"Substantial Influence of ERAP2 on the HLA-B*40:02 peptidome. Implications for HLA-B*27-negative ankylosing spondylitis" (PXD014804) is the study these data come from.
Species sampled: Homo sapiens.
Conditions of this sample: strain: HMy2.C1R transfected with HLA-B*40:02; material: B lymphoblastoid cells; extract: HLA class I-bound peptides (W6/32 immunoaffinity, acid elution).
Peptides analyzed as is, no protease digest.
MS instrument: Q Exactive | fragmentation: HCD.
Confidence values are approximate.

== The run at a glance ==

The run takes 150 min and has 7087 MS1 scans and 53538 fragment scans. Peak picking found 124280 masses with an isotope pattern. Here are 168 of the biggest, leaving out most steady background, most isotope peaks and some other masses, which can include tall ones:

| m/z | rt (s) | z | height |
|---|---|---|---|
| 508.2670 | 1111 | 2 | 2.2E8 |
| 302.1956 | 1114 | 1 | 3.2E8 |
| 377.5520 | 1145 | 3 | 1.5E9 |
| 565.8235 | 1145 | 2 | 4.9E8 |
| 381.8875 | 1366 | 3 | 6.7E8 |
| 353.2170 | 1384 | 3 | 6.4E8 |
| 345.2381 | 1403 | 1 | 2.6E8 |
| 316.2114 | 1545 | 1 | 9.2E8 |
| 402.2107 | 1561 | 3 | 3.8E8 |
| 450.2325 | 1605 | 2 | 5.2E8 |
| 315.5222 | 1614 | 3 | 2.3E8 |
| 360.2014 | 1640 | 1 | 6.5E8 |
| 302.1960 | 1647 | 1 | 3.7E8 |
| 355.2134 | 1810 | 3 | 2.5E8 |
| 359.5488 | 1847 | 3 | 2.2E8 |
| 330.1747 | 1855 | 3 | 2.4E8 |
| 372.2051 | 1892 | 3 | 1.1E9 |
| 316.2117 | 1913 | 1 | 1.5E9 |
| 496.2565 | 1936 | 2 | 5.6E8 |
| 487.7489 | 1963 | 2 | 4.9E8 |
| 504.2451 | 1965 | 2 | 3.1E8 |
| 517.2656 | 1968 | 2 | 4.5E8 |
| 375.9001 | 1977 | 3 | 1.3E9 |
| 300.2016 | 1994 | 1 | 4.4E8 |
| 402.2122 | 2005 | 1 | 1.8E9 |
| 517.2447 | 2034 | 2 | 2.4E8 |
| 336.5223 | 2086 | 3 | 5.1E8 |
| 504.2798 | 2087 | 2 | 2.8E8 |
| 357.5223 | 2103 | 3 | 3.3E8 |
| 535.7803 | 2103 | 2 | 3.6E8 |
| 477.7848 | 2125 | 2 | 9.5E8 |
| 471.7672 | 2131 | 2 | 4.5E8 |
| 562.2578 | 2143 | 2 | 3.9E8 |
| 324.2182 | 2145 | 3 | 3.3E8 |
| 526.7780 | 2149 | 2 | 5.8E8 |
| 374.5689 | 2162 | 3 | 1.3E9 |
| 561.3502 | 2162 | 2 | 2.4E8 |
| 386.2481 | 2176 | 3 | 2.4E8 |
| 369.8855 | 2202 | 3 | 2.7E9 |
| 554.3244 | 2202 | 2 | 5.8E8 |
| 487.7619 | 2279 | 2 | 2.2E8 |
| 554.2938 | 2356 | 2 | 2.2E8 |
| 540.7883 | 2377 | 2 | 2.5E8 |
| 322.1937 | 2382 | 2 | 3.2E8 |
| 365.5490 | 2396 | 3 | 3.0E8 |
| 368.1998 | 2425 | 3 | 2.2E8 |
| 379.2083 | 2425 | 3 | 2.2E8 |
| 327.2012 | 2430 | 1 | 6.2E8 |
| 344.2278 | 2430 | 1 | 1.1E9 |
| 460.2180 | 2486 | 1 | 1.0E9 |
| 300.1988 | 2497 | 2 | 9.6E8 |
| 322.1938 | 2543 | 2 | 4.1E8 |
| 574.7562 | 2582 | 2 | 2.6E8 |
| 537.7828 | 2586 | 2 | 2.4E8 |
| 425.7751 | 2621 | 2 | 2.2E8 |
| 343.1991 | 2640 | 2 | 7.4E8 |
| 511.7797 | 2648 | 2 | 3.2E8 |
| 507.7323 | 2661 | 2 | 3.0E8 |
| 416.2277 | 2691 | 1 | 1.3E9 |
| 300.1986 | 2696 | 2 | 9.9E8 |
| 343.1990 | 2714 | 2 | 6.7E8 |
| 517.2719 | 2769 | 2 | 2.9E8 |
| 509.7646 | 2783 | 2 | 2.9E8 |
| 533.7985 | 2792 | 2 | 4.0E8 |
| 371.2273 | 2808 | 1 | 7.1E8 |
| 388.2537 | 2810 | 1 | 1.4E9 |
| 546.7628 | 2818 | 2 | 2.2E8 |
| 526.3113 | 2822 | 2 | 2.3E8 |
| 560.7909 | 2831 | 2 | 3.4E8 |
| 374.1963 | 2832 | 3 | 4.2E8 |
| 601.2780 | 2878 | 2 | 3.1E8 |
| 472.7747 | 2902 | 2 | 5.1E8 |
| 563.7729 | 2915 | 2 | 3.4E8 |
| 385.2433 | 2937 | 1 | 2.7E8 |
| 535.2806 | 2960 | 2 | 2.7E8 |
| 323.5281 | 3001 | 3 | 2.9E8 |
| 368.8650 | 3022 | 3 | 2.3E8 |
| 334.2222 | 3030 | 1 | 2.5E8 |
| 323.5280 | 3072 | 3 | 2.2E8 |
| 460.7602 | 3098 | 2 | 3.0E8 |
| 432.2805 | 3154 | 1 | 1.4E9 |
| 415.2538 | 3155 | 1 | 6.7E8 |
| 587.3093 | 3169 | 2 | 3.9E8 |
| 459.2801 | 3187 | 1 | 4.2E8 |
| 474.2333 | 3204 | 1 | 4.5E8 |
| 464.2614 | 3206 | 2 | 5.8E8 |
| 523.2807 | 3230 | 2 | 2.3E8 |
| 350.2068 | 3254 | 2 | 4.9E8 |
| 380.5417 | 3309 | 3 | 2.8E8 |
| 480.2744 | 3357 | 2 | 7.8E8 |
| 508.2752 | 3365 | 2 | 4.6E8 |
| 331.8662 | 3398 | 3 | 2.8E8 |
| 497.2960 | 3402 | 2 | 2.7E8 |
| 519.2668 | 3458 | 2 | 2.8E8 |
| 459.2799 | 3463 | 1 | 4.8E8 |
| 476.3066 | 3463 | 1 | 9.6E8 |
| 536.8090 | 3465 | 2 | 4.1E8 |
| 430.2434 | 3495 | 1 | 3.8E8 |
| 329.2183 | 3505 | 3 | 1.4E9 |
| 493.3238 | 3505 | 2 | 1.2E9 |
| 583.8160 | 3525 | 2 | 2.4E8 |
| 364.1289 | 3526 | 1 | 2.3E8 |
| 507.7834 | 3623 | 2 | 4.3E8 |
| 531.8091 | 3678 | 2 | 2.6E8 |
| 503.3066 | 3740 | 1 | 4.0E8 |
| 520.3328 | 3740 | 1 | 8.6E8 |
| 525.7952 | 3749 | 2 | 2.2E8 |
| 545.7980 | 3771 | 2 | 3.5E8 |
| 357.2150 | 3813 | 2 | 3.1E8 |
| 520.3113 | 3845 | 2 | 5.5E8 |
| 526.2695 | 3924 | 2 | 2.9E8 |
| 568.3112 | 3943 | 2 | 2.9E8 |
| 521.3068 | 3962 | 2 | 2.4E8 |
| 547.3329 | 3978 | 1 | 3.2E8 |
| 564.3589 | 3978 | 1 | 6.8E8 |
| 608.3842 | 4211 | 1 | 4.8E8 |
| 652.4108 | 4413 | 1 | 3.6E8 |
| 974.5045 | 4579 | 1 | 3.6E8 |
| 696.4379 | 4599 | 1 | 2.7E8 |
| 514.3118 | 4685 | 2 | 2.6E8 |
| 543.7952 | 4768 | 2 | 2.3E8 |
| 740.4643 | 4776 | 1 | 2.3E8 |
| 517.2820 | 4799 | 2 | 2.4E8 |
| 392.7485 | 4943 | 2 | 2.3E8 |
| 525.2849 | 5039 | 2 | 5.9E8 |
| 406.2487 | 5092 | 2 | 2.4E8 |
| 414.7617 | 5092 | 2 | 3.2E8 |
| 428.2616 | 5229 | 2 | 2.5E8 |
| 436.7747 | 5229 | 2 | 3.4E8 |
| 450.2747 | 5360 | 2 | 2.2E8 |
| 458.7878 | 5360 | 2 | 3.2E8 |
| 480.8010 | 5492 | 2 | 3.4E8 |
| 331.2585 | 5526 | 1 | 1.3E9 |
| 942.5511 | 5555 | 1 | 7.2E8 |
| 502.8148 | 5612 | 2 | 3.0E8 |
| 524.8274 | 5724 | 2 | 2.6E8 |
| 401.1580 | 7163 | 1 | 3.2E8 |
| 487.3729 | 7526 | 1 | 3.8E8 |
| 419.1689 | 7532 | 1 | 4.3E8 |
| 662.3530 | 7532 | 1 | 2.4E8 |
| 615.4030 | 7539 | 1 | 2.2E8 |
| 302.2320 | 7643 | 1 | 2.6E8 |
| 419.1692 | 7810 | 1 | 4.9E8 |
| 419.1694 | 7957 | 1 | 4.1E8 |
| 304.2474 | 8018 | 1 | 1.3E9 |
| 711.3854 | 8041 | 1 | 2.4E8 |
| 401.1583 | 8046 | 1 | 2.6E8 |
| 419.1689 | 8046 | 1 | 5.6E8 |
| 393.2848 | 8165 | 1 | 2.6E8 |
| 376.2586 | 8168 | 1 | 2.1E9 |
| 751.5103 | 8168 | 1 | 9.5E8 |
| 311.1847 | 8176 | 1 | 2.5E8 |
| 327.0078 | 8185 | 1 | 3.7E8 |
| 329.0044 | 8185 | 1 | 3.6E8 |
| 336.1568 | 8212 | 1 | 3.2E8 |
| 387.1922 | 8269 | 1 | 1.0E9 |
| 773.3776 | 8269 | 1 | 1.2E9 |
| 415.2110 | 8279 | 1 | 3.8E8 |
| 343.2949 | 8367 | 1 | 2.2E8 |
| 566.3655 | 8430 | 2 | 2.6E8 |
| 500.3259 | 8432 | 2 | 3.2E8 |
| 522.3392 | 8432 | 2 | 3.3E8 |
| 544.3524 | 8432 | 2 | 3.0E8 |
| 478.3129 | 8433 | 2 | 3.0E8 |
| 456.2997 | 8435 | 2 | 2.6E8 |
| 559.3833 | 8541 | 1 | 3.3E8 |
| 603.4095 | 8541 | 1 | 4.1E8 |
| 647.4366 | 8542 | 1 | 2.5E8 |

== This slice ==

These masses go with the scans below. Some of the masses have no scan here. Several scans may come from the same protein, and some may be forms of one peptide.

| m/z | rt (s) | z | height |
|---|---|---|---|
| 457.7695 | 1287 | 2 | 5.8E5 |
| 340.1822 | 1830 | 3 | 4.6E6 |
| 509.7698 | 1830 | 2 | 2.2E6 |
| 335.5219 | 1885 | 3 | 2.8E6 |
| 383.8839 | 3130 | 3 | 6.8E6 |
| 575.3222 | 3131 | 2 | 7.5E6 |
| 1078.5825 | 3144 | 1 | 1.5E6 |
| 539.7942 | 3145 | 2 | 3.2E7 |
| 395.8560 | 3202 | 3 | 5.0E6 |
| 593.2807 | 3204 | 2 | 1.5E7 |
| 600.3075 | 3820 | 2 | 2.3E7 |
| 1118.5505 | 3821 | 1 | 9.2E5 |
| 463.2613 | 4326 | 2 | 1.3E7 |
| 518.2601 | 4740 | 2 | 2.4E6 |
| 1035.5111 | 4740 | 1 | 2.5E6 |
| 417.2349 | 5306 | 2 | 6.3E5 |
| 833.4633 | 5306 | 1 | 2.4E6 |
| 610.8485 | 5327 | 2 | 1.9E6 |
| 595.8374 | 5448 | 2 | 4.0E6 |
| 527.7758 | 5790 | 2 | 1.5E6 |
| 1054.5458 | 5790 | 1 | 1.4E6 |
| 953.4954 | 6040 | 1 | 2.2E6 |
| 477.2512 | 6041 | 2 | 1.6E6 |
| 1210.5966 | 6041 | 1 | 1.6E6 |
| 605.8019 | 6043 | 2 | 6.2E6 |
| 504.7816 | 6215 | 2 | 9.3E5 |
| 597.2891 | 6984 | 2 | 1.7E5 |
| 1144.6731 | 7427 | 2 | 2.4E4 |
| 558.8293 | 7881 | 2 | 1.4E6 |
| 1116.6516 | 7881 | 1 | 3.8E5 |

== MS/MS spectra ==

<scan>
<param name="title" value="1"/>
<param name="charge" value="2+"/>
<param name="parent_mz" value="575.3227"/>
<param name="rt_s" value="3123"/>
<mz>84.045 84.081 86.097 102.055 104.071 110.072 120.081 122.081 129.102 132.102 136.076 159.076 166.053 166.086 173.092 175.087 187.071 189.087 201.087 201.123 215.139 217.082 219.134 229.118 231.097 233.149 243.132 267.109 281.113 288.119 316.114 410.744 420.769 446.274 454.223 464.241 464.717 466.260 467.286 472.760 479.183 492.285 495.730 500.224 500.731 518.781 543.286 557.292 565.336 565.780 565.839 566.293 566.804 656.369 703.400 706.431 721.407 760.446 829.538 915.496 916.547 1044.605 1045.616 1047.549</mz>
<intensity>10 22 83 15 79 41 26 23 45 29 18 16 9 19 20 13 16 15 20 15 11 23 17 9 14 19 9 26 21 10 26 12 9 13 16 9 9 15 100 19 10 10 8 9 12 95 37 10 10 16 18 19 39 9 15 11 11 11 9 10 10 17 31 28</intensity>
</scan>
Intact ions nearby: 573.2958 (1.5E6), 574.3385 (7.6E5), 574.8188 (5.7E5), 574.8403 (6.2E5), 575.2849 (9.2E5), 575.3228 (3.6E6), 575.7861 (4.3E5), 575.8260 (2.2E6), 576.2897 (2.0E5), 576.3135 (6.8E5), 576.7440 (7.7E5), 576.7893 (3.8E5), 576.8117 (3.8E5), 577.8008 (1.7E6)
Candidate peptides:
* SEARFIARSL (99%)
Protein: DNA ligase 1 (LIG1, P18858)
Identified fragments:
84.045 → immonium E-H2O
86.097 → immonium L/I
102.055 → immonium E
120.081 → immonium F
132.102 → y1
189.087 → a2
201.123 → y2-H2O
217.082 → b2
219.134 → y2
288.119 → b3
446.274 → y4
466.260 → b8(2+)
467.286 → y8(2+)
566.804 → parent-NH3(2+)
706.431 → y6
1044.605 → y9-H2O

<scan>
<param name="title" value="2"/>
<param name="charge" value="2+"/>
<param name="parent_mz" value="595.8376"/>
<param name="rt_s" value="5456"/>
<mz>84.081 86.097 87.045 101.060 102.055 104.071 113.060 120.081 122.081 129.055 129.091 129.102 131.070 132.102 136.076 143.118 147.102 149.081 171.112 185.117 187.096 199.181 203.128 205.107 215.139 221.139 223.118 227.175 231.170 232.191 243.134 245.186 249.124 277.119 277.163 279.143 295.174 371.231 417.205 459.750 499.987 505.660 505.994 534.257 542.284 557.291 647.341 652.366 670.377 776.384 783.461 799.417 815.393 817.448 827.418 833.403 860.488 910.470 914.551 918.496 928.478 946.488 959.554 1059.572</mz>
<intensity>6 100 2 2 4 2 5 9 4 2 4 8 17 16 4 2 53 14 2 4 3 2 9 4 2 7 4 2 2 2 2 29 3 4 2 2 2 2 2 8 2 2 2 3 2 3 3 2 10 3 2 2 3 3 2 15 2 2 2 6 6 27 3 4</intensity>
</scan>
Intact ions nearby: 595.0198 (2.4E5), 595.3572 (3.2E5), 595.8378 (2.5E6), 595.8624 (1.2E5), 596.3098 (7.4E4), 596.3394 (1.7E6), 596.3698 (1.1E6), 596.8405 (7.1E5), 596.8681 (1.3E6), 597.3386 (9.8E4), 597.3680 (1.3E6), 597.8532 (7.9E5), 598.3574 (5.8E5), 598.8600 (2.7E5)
Candidate peptides:
* FEKELEGILL (99%)
Protein: Protein OS-9 (OS9, Q13438)
Identified fragments:
84.081 → immonium K-NH3
86.097 → immonium L/I
102.055 → immonium E
120.081 → immonium F
132.102 → y1
143.118 → GI-CO internal
171.112 → GI internal
215.139 → EL-CO internal
227.175 → y2-H2O
243.134 → EL internal
245.186 → y2
249.124 → a2
277.119 → b2
371.231 → KEL internal
417.205 → b7(2+)
534.257 → b4
647.341 → b5
776.384 → b6
815.393 → b7-H2O
833.403 → b7
914.551 → y8
918.496 → a8
928.478 → b8-H2O
946.488 → b8
1059.572 → b9

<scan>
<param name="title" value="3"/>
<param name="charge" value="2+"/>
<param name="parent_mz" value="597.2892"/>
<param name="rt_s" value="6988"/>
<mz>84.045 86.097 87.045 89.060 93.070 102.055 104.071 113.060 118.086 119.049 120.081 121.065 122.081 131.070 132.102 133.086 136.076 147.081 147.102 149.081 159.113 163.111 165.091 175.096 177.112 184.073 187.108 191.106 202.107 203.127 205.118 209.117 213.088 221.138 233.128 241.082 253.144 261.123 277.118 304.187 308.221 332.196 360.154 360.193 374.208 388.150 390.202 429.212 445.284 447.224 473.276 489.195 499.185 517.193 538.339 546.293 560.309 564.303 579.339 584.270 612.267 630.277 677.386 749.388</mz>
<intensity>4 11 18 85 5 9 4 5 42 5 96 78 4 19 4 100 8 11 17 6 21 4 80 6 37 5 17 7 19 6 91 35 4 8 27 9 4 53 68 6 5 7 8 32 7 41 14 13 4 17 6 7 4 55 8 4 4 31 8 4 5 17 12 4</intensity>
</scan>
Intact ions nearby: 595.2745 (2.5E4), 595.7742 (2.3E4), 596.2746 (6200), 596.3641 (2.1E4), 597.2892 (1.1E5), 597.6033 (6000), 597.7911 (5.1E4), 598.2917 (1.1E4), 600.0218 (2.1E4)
Candidate peptides:
* (-17.03)-QEFELPYVSV (99%)
Protein: Sorting nexin-17 (SNX17, Q15036)
Identified fragments:
84.045 → a1
86.097 → immonium L/I
102.055 → immonium E
118.086 → y1
120.081 → immonium F
136.076 → immonium Y
187.108 → y2-H2O
205.118 → y2
213.088 → a2
241.082 → b2
304.187 → y3
360.154 → a3
360.193 → PYV internal
374.208 → LPY internal
388.150 → b3
390.202 → FEL internal
447.224 → PYVS internal
473.276 → LPYV internal
489.195 → a4
499.185 → b4-H2O
517.193 → b4
546.293 → y5-H2O
564.303 → y5
612.267 → b5-H2O
630.277 → b5
677.386 → y6

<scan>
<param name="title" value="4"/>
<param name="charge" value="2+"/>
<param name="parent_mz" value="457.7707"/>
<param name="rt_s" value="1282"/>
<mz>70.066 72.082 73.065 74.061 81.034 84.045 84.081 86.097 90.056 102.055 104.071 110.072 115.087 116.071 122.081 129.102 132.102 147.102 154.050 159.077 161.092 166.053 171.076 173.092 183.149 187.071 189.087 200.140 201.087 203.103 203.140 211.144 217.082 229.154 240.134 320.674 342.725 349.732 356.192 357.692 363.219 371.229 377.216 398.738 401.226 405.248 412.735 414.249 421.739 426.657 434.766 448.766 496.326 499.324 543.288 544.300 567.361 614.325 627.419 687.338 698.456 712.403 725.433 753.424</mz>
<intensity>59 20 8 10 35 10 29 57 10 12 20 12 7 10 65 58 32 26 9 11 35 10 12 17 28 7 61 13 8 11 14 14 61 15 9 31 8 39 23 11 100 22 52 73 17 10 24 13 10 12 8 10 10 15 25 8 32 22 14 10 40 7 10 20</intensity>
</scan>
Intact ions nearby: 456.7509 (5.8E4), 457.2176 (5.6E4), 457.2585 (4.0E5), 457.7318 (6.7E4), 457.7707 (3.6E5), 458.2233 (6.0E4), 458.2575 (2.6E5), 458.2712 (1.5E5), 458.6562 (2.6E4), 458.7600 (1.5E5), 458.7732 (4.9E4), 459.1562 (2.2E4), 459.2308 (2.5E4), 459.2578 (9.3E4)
Candidate peptides:
* SEAKKPAAL (99%)
Protein: Microtubule-associated protein 1B (MAP1B, P46821)
Identified fragments:
70.066 → immonium P
84.045 → immonium E-H2O
84.081 → immonium K-NH3
86.097 → immonium L/I
102.055 → immonium E
132.102 → y1
189.087 → a2
203.140 → y2
217.082 → b2
240.134 → PAA internal
349.732 → y7(2+)
371.229 → y4
405.248 → y8-H2O(2+)
414.249 → y8(2+)
448.766 → parent-H2O(2+)
499.324 → y5
627.419 → y6
698.456 → y7
712.403 → b7

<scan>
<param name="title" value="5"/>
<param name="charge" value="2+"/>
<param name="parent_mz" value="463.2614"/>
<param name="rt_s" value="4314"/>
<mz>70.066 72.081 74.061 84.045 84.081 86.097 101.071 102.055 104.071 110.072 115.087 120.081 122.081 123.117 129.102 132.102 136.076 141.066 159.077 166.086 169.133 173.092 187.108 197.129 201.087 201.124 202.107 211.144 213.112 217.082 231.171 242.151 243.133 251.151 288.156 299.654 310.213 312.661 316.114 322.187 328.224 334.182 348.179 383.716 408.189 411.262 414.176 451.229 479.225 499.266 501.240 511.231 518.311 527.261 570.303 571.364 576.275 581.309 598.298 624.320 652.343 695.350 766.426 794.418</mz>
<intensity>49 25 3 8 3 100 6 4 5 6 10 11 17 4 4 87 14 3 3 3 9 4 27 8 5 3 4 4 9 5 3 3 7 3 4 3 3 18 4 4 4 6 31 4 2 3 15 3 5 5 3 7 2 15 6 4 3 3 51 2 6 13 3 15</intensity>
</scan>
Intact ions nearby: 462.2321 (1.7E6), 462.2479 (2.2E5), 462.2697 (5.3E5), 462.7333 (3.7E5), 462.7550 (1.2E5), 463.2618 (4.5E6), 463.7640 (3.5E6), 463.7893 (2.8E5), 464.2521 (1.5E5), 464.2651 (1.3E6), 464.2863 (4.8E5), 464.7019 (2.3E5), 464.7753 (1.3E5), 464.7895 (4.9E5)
Candidate peptides:
* FEHLAPVL (98%)
Protein: Condensin complex subunit 1 (NCAPD2, Q15021)
Identified fragments:
70.066 → immonium P
72.081 → immonium V
84.045 → immonium E-H2O
86.097 → immonium L/I
102.055 → immonium E
110.072 → immonium H
120.081 → immonium F
132.102 → y1
169.133 → PV-CO internal
197.129 → PV internal
231.171 → y2
251.151 → HL internal
299.654 → b5(2+)
310.213 → y3-H2O
322.187 → HLA internal
328.224 → y3
348.179 → b6(2+)
414.176 → b3
451.229 → EHLA internal
499.266 → a4
527.261 → b4
570.303 → a5
598.298 → b5
695.350 → b6
766.426 → a7
794.418 → b7

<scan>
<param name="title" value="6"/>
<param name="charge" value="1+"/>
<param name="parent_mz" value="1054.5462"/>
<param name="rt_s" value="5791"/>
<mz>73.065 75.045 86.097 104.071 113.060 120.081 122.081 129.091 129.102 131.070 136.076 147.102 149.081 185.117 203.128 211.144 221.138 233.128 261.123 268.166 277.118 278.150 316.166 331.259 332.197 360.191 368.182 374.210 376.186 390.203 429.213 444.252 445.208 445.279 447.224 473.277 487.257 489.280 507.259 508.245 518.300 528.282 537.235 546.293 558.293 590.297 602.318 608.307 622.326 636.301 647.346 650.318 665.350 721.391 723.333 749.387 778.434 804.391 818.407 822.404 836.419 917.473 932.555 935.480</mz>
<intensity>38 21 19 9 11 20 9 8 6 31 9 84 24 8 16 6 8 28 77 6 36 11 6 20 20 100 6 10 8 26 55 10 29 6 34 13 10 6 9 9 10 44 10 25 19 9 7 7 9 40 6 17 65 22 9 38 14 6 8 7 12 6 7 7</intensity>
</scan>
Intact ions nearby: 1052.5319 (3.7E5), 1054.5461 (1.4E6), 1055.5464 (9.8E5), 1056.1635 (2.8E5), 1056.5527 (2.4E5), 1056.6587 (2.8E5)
Candidate peptides:
* FELPYVSVT (99%)
Protein: Sorting nexin-17 (SNX17, Q15036)
Identified fragments:
86.097 → immonium L/I
120.081 → immonium F
136.076 → immonium Y
277.118 → b2
360.191 → PYV internal
374.210 → LPY internal
390.203 → b3
447.224 → PYVS internal
473.277 → LPYV internal
487.257 → b4
546.293 → PYVSV internal
622.326 → a5
647.346 → y6-H2O
650.318 → b5
665.350 → y6
721.391 → a6
749.387 → b6
778.434 → y7
818.407 → b7-H2O
836.419 → b7
917.473 → b8-H2O
935.480 → b8

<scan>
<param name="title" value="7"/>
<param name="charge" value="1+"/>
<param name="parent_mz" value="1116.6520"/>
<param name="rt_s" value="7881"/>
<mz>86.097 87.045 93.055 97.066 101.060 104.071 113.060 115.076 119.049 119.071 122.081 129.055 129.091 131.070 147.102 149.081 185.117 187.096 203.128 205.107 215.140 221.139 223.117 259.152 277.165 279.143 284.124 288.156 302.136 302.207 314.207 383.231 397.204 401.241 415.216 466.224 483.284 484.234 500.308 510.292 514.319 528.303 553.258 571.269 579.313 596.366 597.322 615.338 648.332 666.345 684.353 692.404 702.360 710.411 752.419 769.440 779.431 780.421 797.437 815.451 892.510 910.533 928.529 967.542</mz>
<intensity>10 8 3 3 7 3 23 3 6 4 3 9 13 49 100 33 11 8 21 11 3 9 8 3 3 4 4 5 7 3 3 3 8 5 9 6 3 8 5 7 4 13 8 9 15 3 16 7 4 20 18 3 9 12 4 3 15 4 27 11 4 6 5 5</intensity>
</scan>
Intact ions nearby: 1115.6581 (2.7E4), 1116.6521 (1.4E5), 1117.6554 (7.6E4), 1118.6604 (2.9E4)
Candidate peptides:
* AETLLSSLLGL (99%)
Protein: Protein OS-9 (OS9, Q13438)
Identified fragments:
86.097 → immonium L/I
288.156 → LSS internal
302.136 → b3
302.207 → y3
314.207 → LLS internal
401.241 → LLSS internal
415.216 → b4
500.308 → a5
510.292 → b5-H2O
528.303 → b5
597.322 → b6-H2O
615.338 → b6
684.353 → b7-H2O
702.360 → b7
797.437 → b8-H2O
815.451 → b8
910.533 → b9-H2O
928.529 → b9
967.542 → b10-H2O

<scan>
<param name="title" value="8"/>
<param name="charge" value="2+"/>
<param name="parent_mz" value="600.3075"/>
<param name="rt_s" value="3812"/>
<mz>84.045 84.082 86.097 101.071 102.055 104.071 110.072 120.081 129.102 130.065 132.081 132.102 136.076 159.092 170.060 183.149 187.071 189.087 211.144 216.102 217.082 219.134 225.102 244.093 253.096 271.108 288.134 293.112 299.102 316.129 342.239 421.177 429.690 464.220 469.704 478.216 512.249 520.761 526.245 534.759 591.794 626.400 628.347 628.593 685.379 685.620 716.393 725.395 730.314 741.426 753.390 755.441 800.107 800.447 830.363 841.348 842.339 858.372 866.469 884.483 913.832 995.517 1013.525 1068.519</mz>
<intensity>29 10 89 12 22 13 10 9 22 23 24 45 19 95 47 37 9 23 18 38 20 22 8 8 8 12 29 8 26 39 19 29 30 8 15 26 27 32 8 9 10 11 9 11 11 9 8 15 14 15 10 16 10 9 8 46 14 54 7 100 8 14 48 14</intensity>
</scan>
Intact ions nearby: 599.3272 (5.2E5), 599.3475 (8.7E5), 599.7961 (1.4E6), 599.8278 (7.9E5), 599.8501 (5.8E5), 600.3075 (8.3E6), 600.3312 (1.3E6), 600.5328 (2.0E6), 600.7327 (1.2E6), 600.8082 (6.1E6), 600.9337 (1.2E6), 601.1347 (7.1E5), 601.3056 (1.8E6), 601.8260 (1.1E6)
Candidate peptides:
* WEEERQPIL (99%)
Protein: Condensin complex subunit 1 (NCAPD2, Q15021)
Identified fragments:
84.045 → immonium E-H2O
86.097 → immonium L/I
101.071 → immonium Q
102.055 → immonium E
132.102 → y1
159.092 → immonium W
183.149 → PI-CO internal
211.144 → PI internal
288.134 → a2
316.129 → b2
342.239 → y3
421.177 → b6-NH3(2+)
429.690 → b6(2+)
469.704 → b7-NH3(2+)
478.216 → b7(2+)
526.245 → b8-NH3(2+)
534.759 → b8(2+)
591.794 → parent-NH3(2+)
626.400 → y5
730.314 → b5
755.441 → y6
841.348 → b6-NH3
858.372 → b6
866.469 → y7-H2O
884.483 → y7
995.517 → y8-H2O
1013.525 → y8
1068.519 → b8

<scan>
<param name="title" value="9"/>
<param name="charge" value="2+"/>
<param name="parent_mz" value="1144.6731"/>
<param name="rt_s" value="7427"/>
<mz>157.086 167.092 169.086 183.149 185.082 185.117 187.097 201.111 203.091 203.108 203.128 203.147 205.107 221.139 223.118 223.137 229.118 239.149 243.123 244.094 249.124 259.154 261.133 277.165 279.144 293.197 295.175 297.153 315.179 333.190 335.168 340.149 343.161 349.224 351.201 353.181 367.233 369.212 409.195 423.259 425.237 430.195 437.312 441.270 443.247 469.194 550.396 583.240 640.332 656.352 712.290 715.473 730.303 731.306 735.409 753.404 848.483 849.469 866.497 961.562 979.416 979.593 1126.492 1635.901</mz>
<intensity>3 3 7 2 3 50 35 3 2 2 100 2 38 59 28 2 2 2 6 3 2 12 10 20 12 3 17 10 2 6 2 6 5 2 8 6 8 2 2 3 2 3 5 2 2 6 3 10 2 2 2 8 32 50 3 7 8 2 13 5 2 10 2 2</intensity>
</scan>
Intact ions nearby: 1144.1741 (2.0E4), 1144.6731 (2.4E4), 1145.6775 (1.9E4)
Candidate peptides: no confident match

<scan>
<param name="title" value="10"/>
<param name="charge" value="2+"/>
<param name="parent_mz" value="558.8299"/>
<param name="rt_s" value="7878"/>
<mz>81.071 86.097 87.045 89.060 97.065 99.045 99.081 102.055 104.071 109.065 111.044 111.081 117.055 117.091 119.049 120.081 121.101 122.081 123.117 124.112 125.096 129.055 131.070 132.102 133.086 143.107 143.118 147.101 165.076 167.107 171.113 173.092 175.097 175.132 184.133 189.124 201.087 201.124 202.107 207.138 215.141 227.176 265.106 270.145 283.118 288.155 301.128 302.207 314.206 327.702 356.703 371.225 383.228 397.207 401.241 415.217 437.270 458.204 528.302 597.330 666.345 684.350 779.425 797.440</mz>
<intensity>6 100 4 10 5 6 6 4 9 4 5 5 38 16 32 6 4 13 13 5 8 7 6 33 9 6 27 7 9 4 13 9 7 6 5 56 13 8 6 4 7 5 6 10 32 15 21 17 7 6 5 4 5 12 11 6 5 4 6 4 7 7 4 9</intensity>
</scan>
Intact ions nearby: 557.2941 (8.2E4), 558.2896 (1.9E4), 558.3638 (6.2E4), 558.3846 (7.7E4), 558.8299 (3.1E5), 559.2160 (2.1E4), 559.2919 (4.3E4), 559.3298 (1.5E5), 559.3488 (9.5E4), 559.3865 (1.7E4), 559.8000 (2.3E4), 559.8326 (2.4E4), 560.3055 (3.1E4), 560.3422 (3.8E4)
Same neutral mass as scan 7, at another charge and at about the same time. The peaks in common include that scan's b4, b5 and y3.
Candidate peptides:
* AETLLSSLLGL (99%)
Protein: Protein OS-9 (OS9, Q13438)
Identified fragments:
86.097 → immonium L/I
102.055 → immonium E
132.102 → y1
171.113 → y2-H2O
173.092 → a2
189.124 → y2
201.087 → b2
270.145 → LSS-H2O internal
288.155 → LSS internal
302.207 → y3
314.206 → LLS internal
397.207 → b4-H2O
401.241 → LLSS internal
415.217 → b4
528.302 → b5
597.330 → b6-H2O
684.350 → b7-H2O
797.440 → b8-H2O

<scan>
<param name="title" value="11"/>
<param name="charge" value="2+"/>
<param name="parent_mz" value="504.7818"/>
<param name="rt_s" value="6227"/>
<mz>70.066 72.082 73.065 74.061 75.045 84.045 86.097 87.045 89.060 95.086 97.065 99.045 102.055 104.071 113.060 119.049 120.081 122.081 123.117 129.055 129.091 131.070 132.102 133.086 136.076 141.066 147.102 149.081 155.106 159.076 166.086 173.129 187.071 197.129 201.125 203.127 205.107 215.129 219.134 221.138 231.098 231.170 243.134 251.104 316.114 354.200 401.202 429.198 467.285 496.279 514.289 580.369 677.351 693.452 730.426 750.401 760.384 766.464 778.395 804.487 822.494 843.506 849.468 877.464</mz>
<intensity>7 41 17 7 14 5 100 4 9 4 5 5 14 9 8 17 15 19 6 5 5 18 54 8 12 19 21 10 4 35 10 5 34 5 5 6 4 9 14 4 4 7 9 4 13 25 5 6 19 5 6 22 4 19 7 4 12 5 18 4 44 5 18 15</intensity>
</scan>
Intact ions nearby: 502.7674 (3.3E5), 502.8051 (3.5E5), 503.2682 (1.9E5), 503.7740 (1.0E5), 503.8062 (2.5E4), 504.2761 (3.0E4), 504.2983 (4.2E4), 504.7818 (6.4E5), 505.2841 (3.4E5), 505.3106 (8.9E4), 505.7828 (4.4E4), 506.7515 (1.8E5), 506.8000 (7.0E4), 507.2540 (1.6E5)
Candidate peptides:
* TEGLLIYSL (80%)
Protein: Periodic tryptophan protein 2 homolog (PWP2, Q15269), if the peptide is right
Identified fragments:
74.061 → a1
84.045 → immonium E-H2O
86.097 → immonium L/I
102.055 → immonium E
132.102 → y1
136.076 → immonium Y
201.125 → y2-H2O
219.134 → y2
231.098 → b2
401.202 → b4
514.289 → b5
849.468 → a8
877.464 → b8

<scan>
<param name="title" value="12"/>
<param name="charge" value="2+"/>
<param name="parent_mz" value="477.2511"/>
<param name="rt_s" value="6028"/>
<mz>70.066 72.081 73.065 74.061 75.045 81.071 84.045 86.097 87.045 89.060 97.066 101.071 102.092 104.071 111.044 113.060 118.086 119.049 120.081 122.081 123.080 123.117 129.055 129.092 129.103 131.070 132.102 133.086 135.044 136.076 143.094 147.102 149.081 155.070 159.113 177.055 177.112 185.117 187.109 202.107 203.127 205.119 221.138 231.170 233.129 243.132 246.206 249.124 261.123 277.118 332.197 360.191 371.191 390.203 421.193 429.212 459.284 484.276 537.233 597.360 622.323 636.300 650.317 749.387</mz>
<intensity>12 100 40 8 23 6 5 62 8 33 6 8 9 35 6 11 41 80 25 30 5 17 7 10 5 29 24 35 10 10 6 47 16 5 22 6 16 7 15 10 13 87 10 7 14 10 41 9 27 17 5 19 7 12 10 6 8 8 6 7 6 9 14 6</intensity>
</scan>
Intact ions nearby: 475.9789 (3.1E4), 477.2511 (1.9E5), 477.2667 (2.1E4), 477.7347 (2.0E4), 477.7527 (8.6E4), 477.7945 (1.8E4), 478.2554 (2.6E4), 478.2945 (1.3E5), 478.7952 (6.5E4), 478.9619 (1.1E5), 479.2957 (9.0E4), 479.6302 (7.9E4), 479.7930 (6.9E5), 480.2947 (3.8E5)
Relative to scan 6, the neutral mass is about 101.05 Da lighter. Recurring here: that scan's b2, b3, b5 and b6.
Candidate peptides:
* FELPYVSV (98%)
Protein: Sorting nexin-17 (SNX17, Q15036)
Identified fragments:
70.066 → immonium P
72.081 → immonium V
84.045 → immonium E-H2O
86.097 → immonium L/I
118.086 → y1
120.081 → immonium F
136.076 → immonium Y
187.109 → y2-H2O
205.119 → y2
249.124 → a2
277.118 → b2
360.191 → PYV internal
390.203 → b3
622.323 → a5
650.317 → b5
749.387 → b6

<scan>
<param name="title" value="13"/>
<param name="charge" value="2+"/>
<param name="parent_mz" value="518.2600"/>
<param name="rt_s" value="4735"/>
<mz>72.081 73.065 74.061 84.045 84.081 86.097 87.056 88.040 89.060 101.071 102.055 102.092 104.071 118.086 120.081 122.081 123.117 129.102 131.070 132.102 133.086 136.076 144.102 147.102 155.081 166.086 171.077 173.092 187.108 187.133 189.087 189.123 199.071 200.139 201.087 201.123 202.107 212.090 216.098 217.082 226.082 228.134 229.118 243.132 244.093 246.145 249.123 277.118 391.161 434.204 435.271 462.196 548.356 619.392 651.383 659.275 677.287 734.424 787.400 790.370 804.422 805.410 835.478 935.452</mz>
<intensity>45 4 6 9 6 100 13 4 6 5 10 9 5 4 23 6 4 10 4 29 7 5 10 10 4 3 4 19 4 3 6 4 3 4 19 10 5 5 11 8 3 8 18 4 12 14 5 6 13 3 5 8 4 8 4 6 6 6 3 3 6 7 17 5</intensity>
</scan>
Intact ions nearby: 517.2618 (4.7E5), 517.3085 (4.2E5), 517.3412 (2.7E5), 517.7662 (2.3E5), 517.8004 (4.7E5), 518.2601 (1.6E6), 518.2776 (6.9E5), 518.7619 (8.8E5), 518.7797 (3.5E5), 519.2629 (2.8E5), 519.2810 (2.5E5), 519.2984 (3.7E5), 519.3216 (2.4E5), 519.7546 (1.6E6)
Candidate peptides:
* NEFASQINL (99%)
Protein: Eukaryotic translation initiation factor 3 subunit D (EIF3D, O15371)
Identified fragments:
84.045 → immonium E-H2O
86.097 → immonium L/I
87.056 → a1
101.071 → immonium Q
102.055 → immonium E
120.081 → immonium F
132.102 → y1
216.098 → a2
226.082 → b2-H2O
228.134 → y2-H2O
229.118 → y2-NH3
244.093 → b2
246.145 → y2
249.123 → EF-CO internal
277.118 → EF internal
391.161 → b3
434.204 → a4
462.196 → b4
659.275 → b6-H2O
677.287 → b6
790.370 → b7

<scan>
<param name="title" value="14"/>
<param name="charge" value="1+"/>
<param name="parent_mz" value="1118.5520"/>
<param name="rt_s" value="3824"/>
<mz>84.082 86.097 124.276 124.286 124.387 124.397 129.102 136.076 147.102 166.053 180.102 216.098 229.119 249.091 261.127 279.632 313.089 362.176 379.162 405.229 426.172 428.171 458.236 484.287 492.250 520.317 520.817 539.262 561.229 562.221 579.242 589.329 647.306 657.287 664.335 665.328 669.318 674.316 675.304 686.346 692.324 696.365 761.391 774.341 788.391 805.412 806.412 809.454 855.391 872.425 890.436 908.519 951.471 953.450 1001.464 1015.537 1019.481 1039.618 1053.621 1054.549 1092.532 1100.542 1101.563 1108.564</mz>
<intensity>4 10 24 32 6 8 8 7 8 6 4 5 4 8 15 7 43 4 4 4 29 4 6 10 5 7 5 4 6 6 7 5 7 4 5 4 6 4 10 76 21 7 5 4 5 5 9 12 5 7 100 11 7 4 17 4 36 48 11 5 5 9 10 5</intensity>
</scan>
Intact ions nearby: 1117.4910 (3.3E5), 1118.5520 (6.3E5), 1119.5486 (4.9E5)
Candidate peptides:
* VEVRSDWEV (99%)
Protein: Eukaryotic translation initiation factor 3 subunit D (EIF3D, O15371)
Identified fragments:
229.119 → b2
458.236 → VRSD internal
484.287 → b4
669.318 → b6-NH3
686.346 → b6
774.341 → y6-NH3
855.391 → b7-NH3
872.425 → b7
890.436 → y7
1001.464 → b8
1019.481 → y8
1100.542 → parent-H2O

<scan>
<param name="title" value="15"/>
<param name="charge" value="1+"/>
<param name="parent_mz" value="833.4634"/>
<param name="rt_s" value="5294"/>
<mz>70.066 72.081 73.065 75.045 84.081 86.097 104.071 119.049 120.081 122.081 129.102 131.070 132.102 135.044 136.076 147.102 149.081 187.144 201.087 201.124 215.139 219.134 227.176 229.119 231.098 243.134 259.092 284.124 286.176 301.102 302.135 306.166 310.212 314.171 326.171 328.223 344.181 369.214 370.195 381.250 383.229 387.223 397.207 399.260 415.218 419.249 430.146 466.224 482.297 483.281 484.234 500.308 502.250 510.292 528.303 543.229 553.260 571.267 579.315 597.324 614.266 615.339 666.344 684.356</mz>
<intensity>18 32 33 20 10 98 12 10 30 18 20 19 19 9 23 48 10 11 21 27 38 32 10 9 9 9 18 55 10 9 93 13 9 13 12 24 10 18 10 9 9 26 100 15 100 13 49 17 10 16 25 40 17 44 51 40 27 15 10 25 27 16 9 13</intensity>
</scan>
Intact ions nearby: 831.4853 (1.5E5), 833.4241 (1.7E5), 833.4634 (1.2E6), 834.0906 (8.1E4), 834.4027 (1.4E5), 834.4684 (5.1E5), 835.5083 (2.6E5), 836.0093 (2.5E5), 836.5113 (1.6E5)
Relative to scan 7, the neutral mass is about 283.19 Da lighter. The peaks in common include that scan's b3, b4, b5 and b6.
Candidate peptides:
* AETLLSSL (98%)
Protein: Protein OS-9 (OS9, Q13438)
Identified fragments:
86.097 → immonium L/I
132.102 → y1
201.087 → b2
201.124 → y2-H2O
219.134 → y2
302.135 → b3
306.166 → y3
310.212 → TLL-H2O internal
326.171 → ETL-H2O internal
328.223 → TLL internal
344.181 → ETL internal
387.223 → a4
397.207 → b4-H2O
415.218 → b4
419.249 → y4
500.308 → a5
510.292 → b5-H2O
528.303 → b5
597.324 → b6-H2O
615.339 → b6
684.356 → b7-H2O

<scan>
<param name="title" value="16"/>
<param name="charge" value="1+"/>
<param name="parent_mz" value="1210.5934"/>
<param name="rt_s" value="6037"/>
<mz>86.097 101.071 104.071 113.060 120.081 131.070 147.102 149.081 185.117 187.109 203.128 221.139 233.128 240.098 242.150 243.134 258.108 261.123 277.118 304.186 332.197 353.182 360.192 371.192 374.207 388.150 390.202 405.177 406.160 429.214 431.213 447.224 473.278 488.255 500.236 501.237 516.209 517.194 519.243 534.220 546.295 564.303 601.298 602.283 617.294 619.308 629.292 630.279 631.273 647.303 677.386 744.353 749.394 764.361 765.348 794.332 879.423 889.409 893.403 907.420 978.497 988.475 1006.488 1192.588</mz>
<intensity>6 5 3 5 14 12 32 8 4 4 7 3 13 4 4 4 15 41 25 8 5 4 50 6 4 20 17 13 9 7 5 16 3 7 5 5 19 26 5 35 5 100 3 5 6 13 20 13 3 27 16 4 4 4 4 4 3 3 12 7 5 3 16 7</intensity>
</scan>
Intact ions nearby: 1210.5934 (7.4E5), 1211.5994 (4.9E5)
Compared with scan 3, this peptide measures about 17.02 Da heavier. The peaks in common include scan 3's y3, y5 and y6. Moved by the same mass: that scan's b2 to 258.108, b3 to 405.177, b4 to 534.220, b5 to 647.303.
Candidate peptides:
* QEFELPYVSV (90%)
Protein: Sorting nexin-17 (SNX17, Q15036)
Identified fragments:
86.097 → immonium L/I
101.071 → a1
120.081 → immonium F
187.109 → y2-H2O
233.128 → PY-CO internal
243.134 → EL internal
258.108 → b2
261.123 → PY internal
277.118 → EF internal
304.186 → y3
360.192 → PYV internal
374.207 → LPY internal
388.150 → EFE-H2O internal
390.202 → FEL internal
405.177 → b3
406.160 → EFE internal
447.224 → PYVS internal
473.278 → LPYV internal
519.243 → EFEL internal
534.220 → b4
546.295 → y5-H2O
564.303 → y5
619.308 → a5
629.292 → b5-H2O
630.279 → b5-NH3
647.303 → b5
677.386 → y6
744.353 → b6
879.423 → a7
889.409 → b7-H2O
907.420 → b7
978.497 → a8
988.475 → b8-H2O
1006.488 → b8
1192.588 → parent-H2O

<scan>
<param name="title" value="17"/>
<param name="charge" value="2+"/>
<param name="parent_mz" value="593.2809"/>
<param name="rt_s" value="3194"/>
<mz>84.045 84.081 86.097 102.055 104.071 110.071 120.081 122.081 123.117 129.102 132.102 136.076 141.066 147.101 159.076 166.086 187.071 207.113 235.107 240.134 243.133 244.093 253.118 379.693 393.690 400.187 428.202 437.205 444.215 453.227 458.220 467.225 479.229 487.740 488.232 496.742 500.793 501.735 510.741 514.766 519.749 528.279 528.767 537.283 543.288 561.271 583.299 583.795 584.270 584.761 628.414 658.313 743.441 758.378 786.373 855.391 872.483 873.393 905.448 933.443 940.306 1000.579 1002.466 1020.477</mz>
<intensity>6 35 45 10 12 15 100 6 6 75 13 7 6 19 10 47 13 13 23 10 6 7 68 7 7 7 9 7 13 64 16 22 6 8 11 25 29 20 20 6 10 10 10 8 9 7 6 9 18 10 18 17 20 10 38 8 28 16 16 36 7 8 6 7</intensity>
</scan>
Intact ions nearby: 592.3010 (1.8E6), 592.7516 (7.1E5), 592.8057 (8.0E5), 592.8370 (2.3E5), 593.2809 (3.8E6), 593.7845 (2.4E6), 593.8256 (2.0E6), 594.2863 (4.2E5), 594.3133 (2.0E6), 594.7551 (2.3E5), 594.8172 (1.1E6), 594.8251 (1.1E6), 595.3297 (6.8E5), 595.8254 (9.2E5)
Candidate peptides:
* REKEDGAFSF (99%)
Protein: Sorting nexin-17 (SNX17, Q15036)
Identified fragments:
84.045 → immonium E-H2O
84.081 → immonium K-NH3
102.055 → immonium E
120.081 → immonium F
166.086 → y1
235.107 → y2-H2O
244.093 → DGA internal
253.118 → y2
393.690 → b7(2+)
400.187 → y3
458.220 → b8-H2O(2+)
467.225 → b8(2+)
501.735 → b9-H2O(2+)
510.741 → b9(2+)
543.288 → b4
584.270 → parent-H2O(2+)
584.761 → parent-NH3(2+)
658.313 → b5
758.378 → a7
786.373 → b7
905.448 → a8
933.443 → b8
1002.466 → b9-H2O
1020.477 → b9

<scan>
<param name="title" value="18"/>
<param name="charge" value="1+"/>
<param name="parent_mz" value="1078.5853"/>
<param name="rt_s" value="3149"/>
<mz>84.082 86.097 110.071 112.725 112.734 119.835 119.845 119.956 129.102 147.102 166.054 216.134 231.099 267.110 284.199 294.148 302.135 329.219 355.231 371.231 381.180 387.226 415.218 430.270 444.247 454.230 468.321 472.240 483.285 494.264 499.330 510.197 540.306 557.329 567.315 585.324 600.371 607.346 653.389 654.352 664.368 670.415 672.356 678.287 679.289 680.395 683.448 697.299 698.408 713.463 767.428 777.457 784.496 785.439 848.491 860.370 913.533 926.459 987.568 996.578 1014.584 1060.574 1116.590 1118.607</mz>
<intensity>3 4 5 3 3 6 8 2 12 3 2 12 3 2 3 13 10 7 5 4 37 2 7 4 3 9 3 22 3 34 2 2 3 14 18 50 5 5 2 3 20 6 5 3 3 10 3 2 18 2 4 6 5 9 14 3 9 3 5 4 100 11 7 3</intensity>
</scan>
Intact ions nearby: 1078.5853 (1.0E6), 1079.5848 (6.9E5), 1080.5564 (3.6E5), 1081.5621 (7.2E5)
Candidate peptides:
* TEAIGIISKM(+15.99) (99%)
Protein: Condensin complex subunit 1 (NCAPD2, Q15021)
Identified fragments:
84.082 → immonium K-NH3
86.097 → immonium L/I
166.054 → y1
216.134 → SK internal
231.099 → b2
284.199 → IGI internal
294.148 → y2
302.135 → b3
329.219 → ISK internal
355.231 → AIGI internal
371.231 → GIIS internal
381.180 → y3
387.226 → a4
415.218 → b4
444.247 → a5
454.230 → b5-H2O
472.240 → b5
494.264 → y4
557.329 → a6
567.315 → b6-H2O
585.324 → b6
600.371 → y6-CH4SO
607.346 → y5
664.368 → y6
670.415 → a7
680.395 → b7-H2O
698.408 → b7
767.428 → b8-H2O
777.457 → y7
784.496 → y8-CH4SO
785.439 → b8
848.491 → y8
913.533 → b9
1014.584 → parent-CH4SO
1060.574 → parent-H2O

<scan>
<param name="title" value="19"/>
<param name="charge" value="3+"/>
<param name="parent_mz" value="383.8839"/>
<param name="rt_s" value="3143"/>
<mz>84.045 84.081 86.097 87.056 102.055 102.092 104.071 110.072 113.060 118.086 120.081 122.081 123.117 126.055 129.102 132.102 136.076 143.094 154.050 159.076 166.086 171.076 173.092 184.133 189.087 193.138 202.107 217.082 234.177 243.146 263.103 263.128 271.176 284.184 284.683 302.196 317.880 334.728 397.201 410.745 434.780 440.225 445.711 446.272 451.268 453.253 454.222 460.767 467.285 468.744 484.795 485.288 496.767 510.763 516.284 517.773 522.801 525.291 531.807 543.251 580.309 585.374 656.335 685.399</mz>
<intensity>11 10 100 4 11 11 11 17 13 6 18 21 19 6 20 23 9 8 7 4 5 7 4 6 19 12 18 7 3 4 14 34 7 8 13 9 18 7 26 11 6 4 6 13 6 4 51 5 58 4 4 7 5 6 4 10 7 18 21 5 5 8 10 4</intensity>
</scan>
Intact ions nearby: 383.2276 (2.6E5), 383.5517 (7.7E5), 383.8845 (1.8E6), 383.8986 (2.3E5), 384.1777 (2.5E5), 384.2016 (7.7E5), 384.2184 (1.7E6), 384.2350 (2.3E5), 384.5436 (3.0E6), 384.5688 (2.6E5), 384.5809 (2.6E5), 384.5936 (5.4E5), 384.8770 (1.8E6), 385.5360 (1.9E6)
The same neutral mass as scan 1, in a different charge state and at about the same time. Recurring here: scan 1's b2, y1, y4 and y8(2+).
Candidate peptides:
* SEARFIARSL (90%)
Protein: DNA ligase 1 (LIG1, P18858)
Identified fragments:
84.045 → immonium E-H2O
86.097 → immonium L/I
102.055 → immonium E
120.081 → immonium F
132.102 → y1
189.087 → a2
217.082 → b2
271.176 → y5-H2O(2+)
446.272 → y4
467.285 → y8(2+)
522.801 → y9-H2O(2+)
531.807 → y9(2+)

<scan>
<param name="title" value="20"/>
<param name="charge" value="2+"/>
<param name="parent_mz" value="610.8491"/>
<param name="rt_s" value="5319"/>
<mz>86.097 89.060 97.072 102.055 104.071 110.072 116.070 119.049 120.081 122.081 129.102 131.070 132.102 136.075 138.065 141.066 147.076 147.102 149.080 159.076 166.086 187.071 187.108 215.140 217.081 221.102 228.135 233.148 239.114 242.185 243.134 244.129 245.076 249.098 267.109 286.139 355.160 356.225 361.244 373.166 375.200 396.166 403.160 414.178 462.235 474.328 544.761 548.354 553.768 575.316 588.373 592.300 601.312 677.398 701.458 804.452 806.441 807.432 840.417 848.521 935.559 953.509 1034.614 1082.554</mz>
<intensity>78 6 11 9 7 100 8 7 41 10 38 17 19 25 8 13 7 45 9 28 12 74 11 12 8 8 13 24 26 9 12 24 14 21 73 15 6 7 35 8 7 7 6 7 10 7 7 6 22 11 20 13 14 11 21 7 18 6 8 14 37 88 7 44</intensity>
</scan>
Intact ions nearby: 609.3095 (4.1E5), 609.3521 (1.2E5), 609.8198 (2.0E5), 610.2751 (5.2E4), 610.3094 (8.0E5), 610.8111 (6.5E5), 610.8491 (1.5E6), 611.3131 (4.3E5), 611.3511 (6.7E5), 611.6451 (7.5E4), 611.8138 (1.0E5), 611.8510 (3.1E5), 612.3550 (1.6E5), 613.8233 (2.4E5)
Candidate peptides:
* GEVSFINIKTL (99%)
Protein: Eukaryotic translation initiation factor 3 subunit D (EIF3D, O15371)
Identified fragments:
86.097 → immonium L/I
102.055 → immonium E
120.081 → immonium F
132.102 → y1
159.076 → a2
187.071 → b2
215.140 → y2-H2O
233.148 → y2
286.139 → b3
355.160 → b4-H2O
361.244 → y3
373.166 → b4
375.200 → FIN internal
462.235 → SFIN internal
474.328 → y4
588.373 → y5
701.458 → y6
848.521 → y7
935.559 → y8
1034.614 → y9
Likely interfering peptide: HEFEELFRL [z=2] - b2 267.109, b3 414.178, y4 548.354, y5 677.398, y6 806.441, y7 953.509, y8 1082.554

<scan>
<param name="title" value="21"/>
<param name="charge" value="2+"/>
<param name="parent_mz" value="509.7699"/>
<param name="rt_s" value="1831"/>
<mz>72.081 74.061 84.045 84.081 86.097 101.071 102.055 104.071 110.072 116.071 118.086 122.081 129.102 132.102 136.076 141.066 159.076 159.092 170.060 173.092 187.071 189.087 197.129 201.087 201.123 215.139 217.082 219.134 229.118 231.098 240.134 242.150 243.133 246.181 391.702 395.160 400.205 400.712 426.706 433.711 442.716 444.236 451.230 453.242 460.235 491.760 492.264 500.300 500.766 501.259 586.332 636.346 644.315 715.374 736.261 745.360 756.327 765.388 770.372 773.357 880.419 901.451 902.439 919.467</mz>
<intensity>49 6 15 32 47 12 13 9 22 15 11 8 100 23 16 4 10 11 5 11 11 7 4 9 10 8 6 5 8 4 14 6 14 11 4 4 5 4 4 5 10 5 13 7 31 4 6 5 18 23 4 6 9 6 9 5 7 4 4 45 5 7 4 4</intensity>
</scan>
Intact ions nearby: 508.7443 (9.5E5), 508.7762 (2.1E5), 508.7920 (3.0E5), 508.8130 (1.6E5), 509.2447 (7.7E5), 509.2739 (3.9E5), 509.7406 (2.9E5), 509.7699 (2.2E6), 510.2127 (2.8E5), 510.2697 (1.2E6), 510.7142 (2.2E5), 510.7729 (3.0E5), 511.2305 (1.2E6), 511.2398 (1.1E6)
Candidate peptides:
* WERATEKV (90%)
Protein: Condensin complex subunit 1 (NCAPD2, Q15021)
Identified fragments:
72.081 → immonium V
74.061 → immonium T
84.045 → immonium E-H2O
84.081 → immonium K-NH3
102.055 → immonium E
118.086 → y1
159.092 → immonium W
246.181 → y2
442.716 → b7-NH3(2+)
444.236 → a3
451.230 → b7(2+)
500.766 → parent-H2O(2+)
501.259 → parent-NH3(2+)
644.315 → b5
745.360 → a6
756.327 → b6-NH3
773.357 → b6
901.451 → b7

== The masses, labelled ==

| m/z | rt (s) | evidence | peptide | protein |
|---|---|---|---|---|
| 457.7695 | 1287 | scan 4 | SEAKKPAAL | MAP1B |
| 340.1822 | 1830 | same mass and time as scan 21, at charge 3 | WERATEKV | NCAPD2 |
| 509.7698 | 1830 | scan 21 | WERATEKV | NCAPD2 |
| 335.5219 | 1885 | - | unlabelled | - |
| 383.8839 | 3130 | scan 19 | SEARFIARSL | LIG1 |
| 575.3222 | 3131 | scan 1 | SEARFIARSL | LIG1 |
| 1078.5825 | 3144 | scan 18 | TEAIGIISKM(+15.99) | NCAPD2 |
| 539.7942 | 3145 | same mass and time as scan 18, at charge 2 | TEAIGIISKM(+15.99) | NCAPD2 |
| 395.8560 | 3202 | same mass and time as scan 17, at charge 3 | REKEDGAFSF | SNX17 |
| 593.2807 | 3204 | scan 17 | REKEDGAFSF | SNX17 |
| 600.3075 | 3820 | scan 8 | WEEERQPIL | NCAPD2 |
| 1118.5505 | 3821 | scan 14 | VEVRSDWEV | EIF3D |
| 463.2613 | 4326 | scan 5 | FEHLAPVL | NCAPD2 |
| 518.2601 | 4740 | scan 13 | NEFASQINL | EIF3D |
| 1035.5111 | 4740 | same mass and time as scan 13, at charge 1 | NEFASQINL | EIF3D |
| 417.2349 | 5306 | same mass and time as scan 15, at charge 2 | AETLLSSL | OS9 |
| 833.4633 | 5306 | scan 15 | AETLLSSL | OS9 |
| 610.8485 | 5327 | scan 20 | GEVSFINIKTL | EIF3D |
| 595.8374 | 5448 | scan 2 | FEKELEGILL | OS9 |
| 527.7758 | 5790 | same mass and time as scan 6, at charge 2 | FELPYVSVT | SNX17 |
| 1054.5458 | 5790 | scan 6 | FELPYVSVT | SNX17 |
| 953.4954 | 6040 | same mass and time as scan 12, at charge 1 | FELPYVSV | SNX17 |
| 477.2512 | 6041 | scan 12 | FELPYVSV | SNX17 |
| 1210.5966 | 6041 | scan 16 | QEFELPYVSV | SNX17 |
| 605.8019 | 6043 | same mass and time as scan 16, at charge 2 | QEFELPYVSV | SNX17 |
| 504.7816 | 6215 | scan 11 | TEGLLIYSL (uncertain) | PWP2, if the peptide is right |
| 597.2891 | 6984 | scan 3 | (-17.03)-QEFELPYVSV | SNX17 |
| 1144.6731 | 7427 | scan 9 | unlabelled | - |
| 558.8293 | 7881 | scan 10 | AETLLSSLLGL | OS9 |
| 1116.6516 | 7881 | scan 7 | AETLLSSLLGL | OS9 |

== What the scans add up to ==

- Scans 2, 7, 10 and 15: 3 peptides of Protein OS-9 (OS9, Q13438). These scans cover residues 3-13 and 436-445 of its 667 residues.
- Scans 3, 6, 12, 16 and 17: 4 peptides of Sorting nexin-17 (SNX17, Q15036). These scans cover residues 166-175 and 180-190 of its 470 residues.
- Scans 5, 8, 18 and 21: 4 peptides of Condensin complex subunit 1 (NCAPD2, Q15021). These scans cover residues 162-170, 251-258, 635-644 and 757-764 of its 1401 residues.
- Scans 13, 14 and 20: 3 peptides of Eukaryotic translation initiation factor 3 subunit D (EIF3D, O15371). These scans cover residues 162-170, 386-396 and 474-482 of its 548 residues.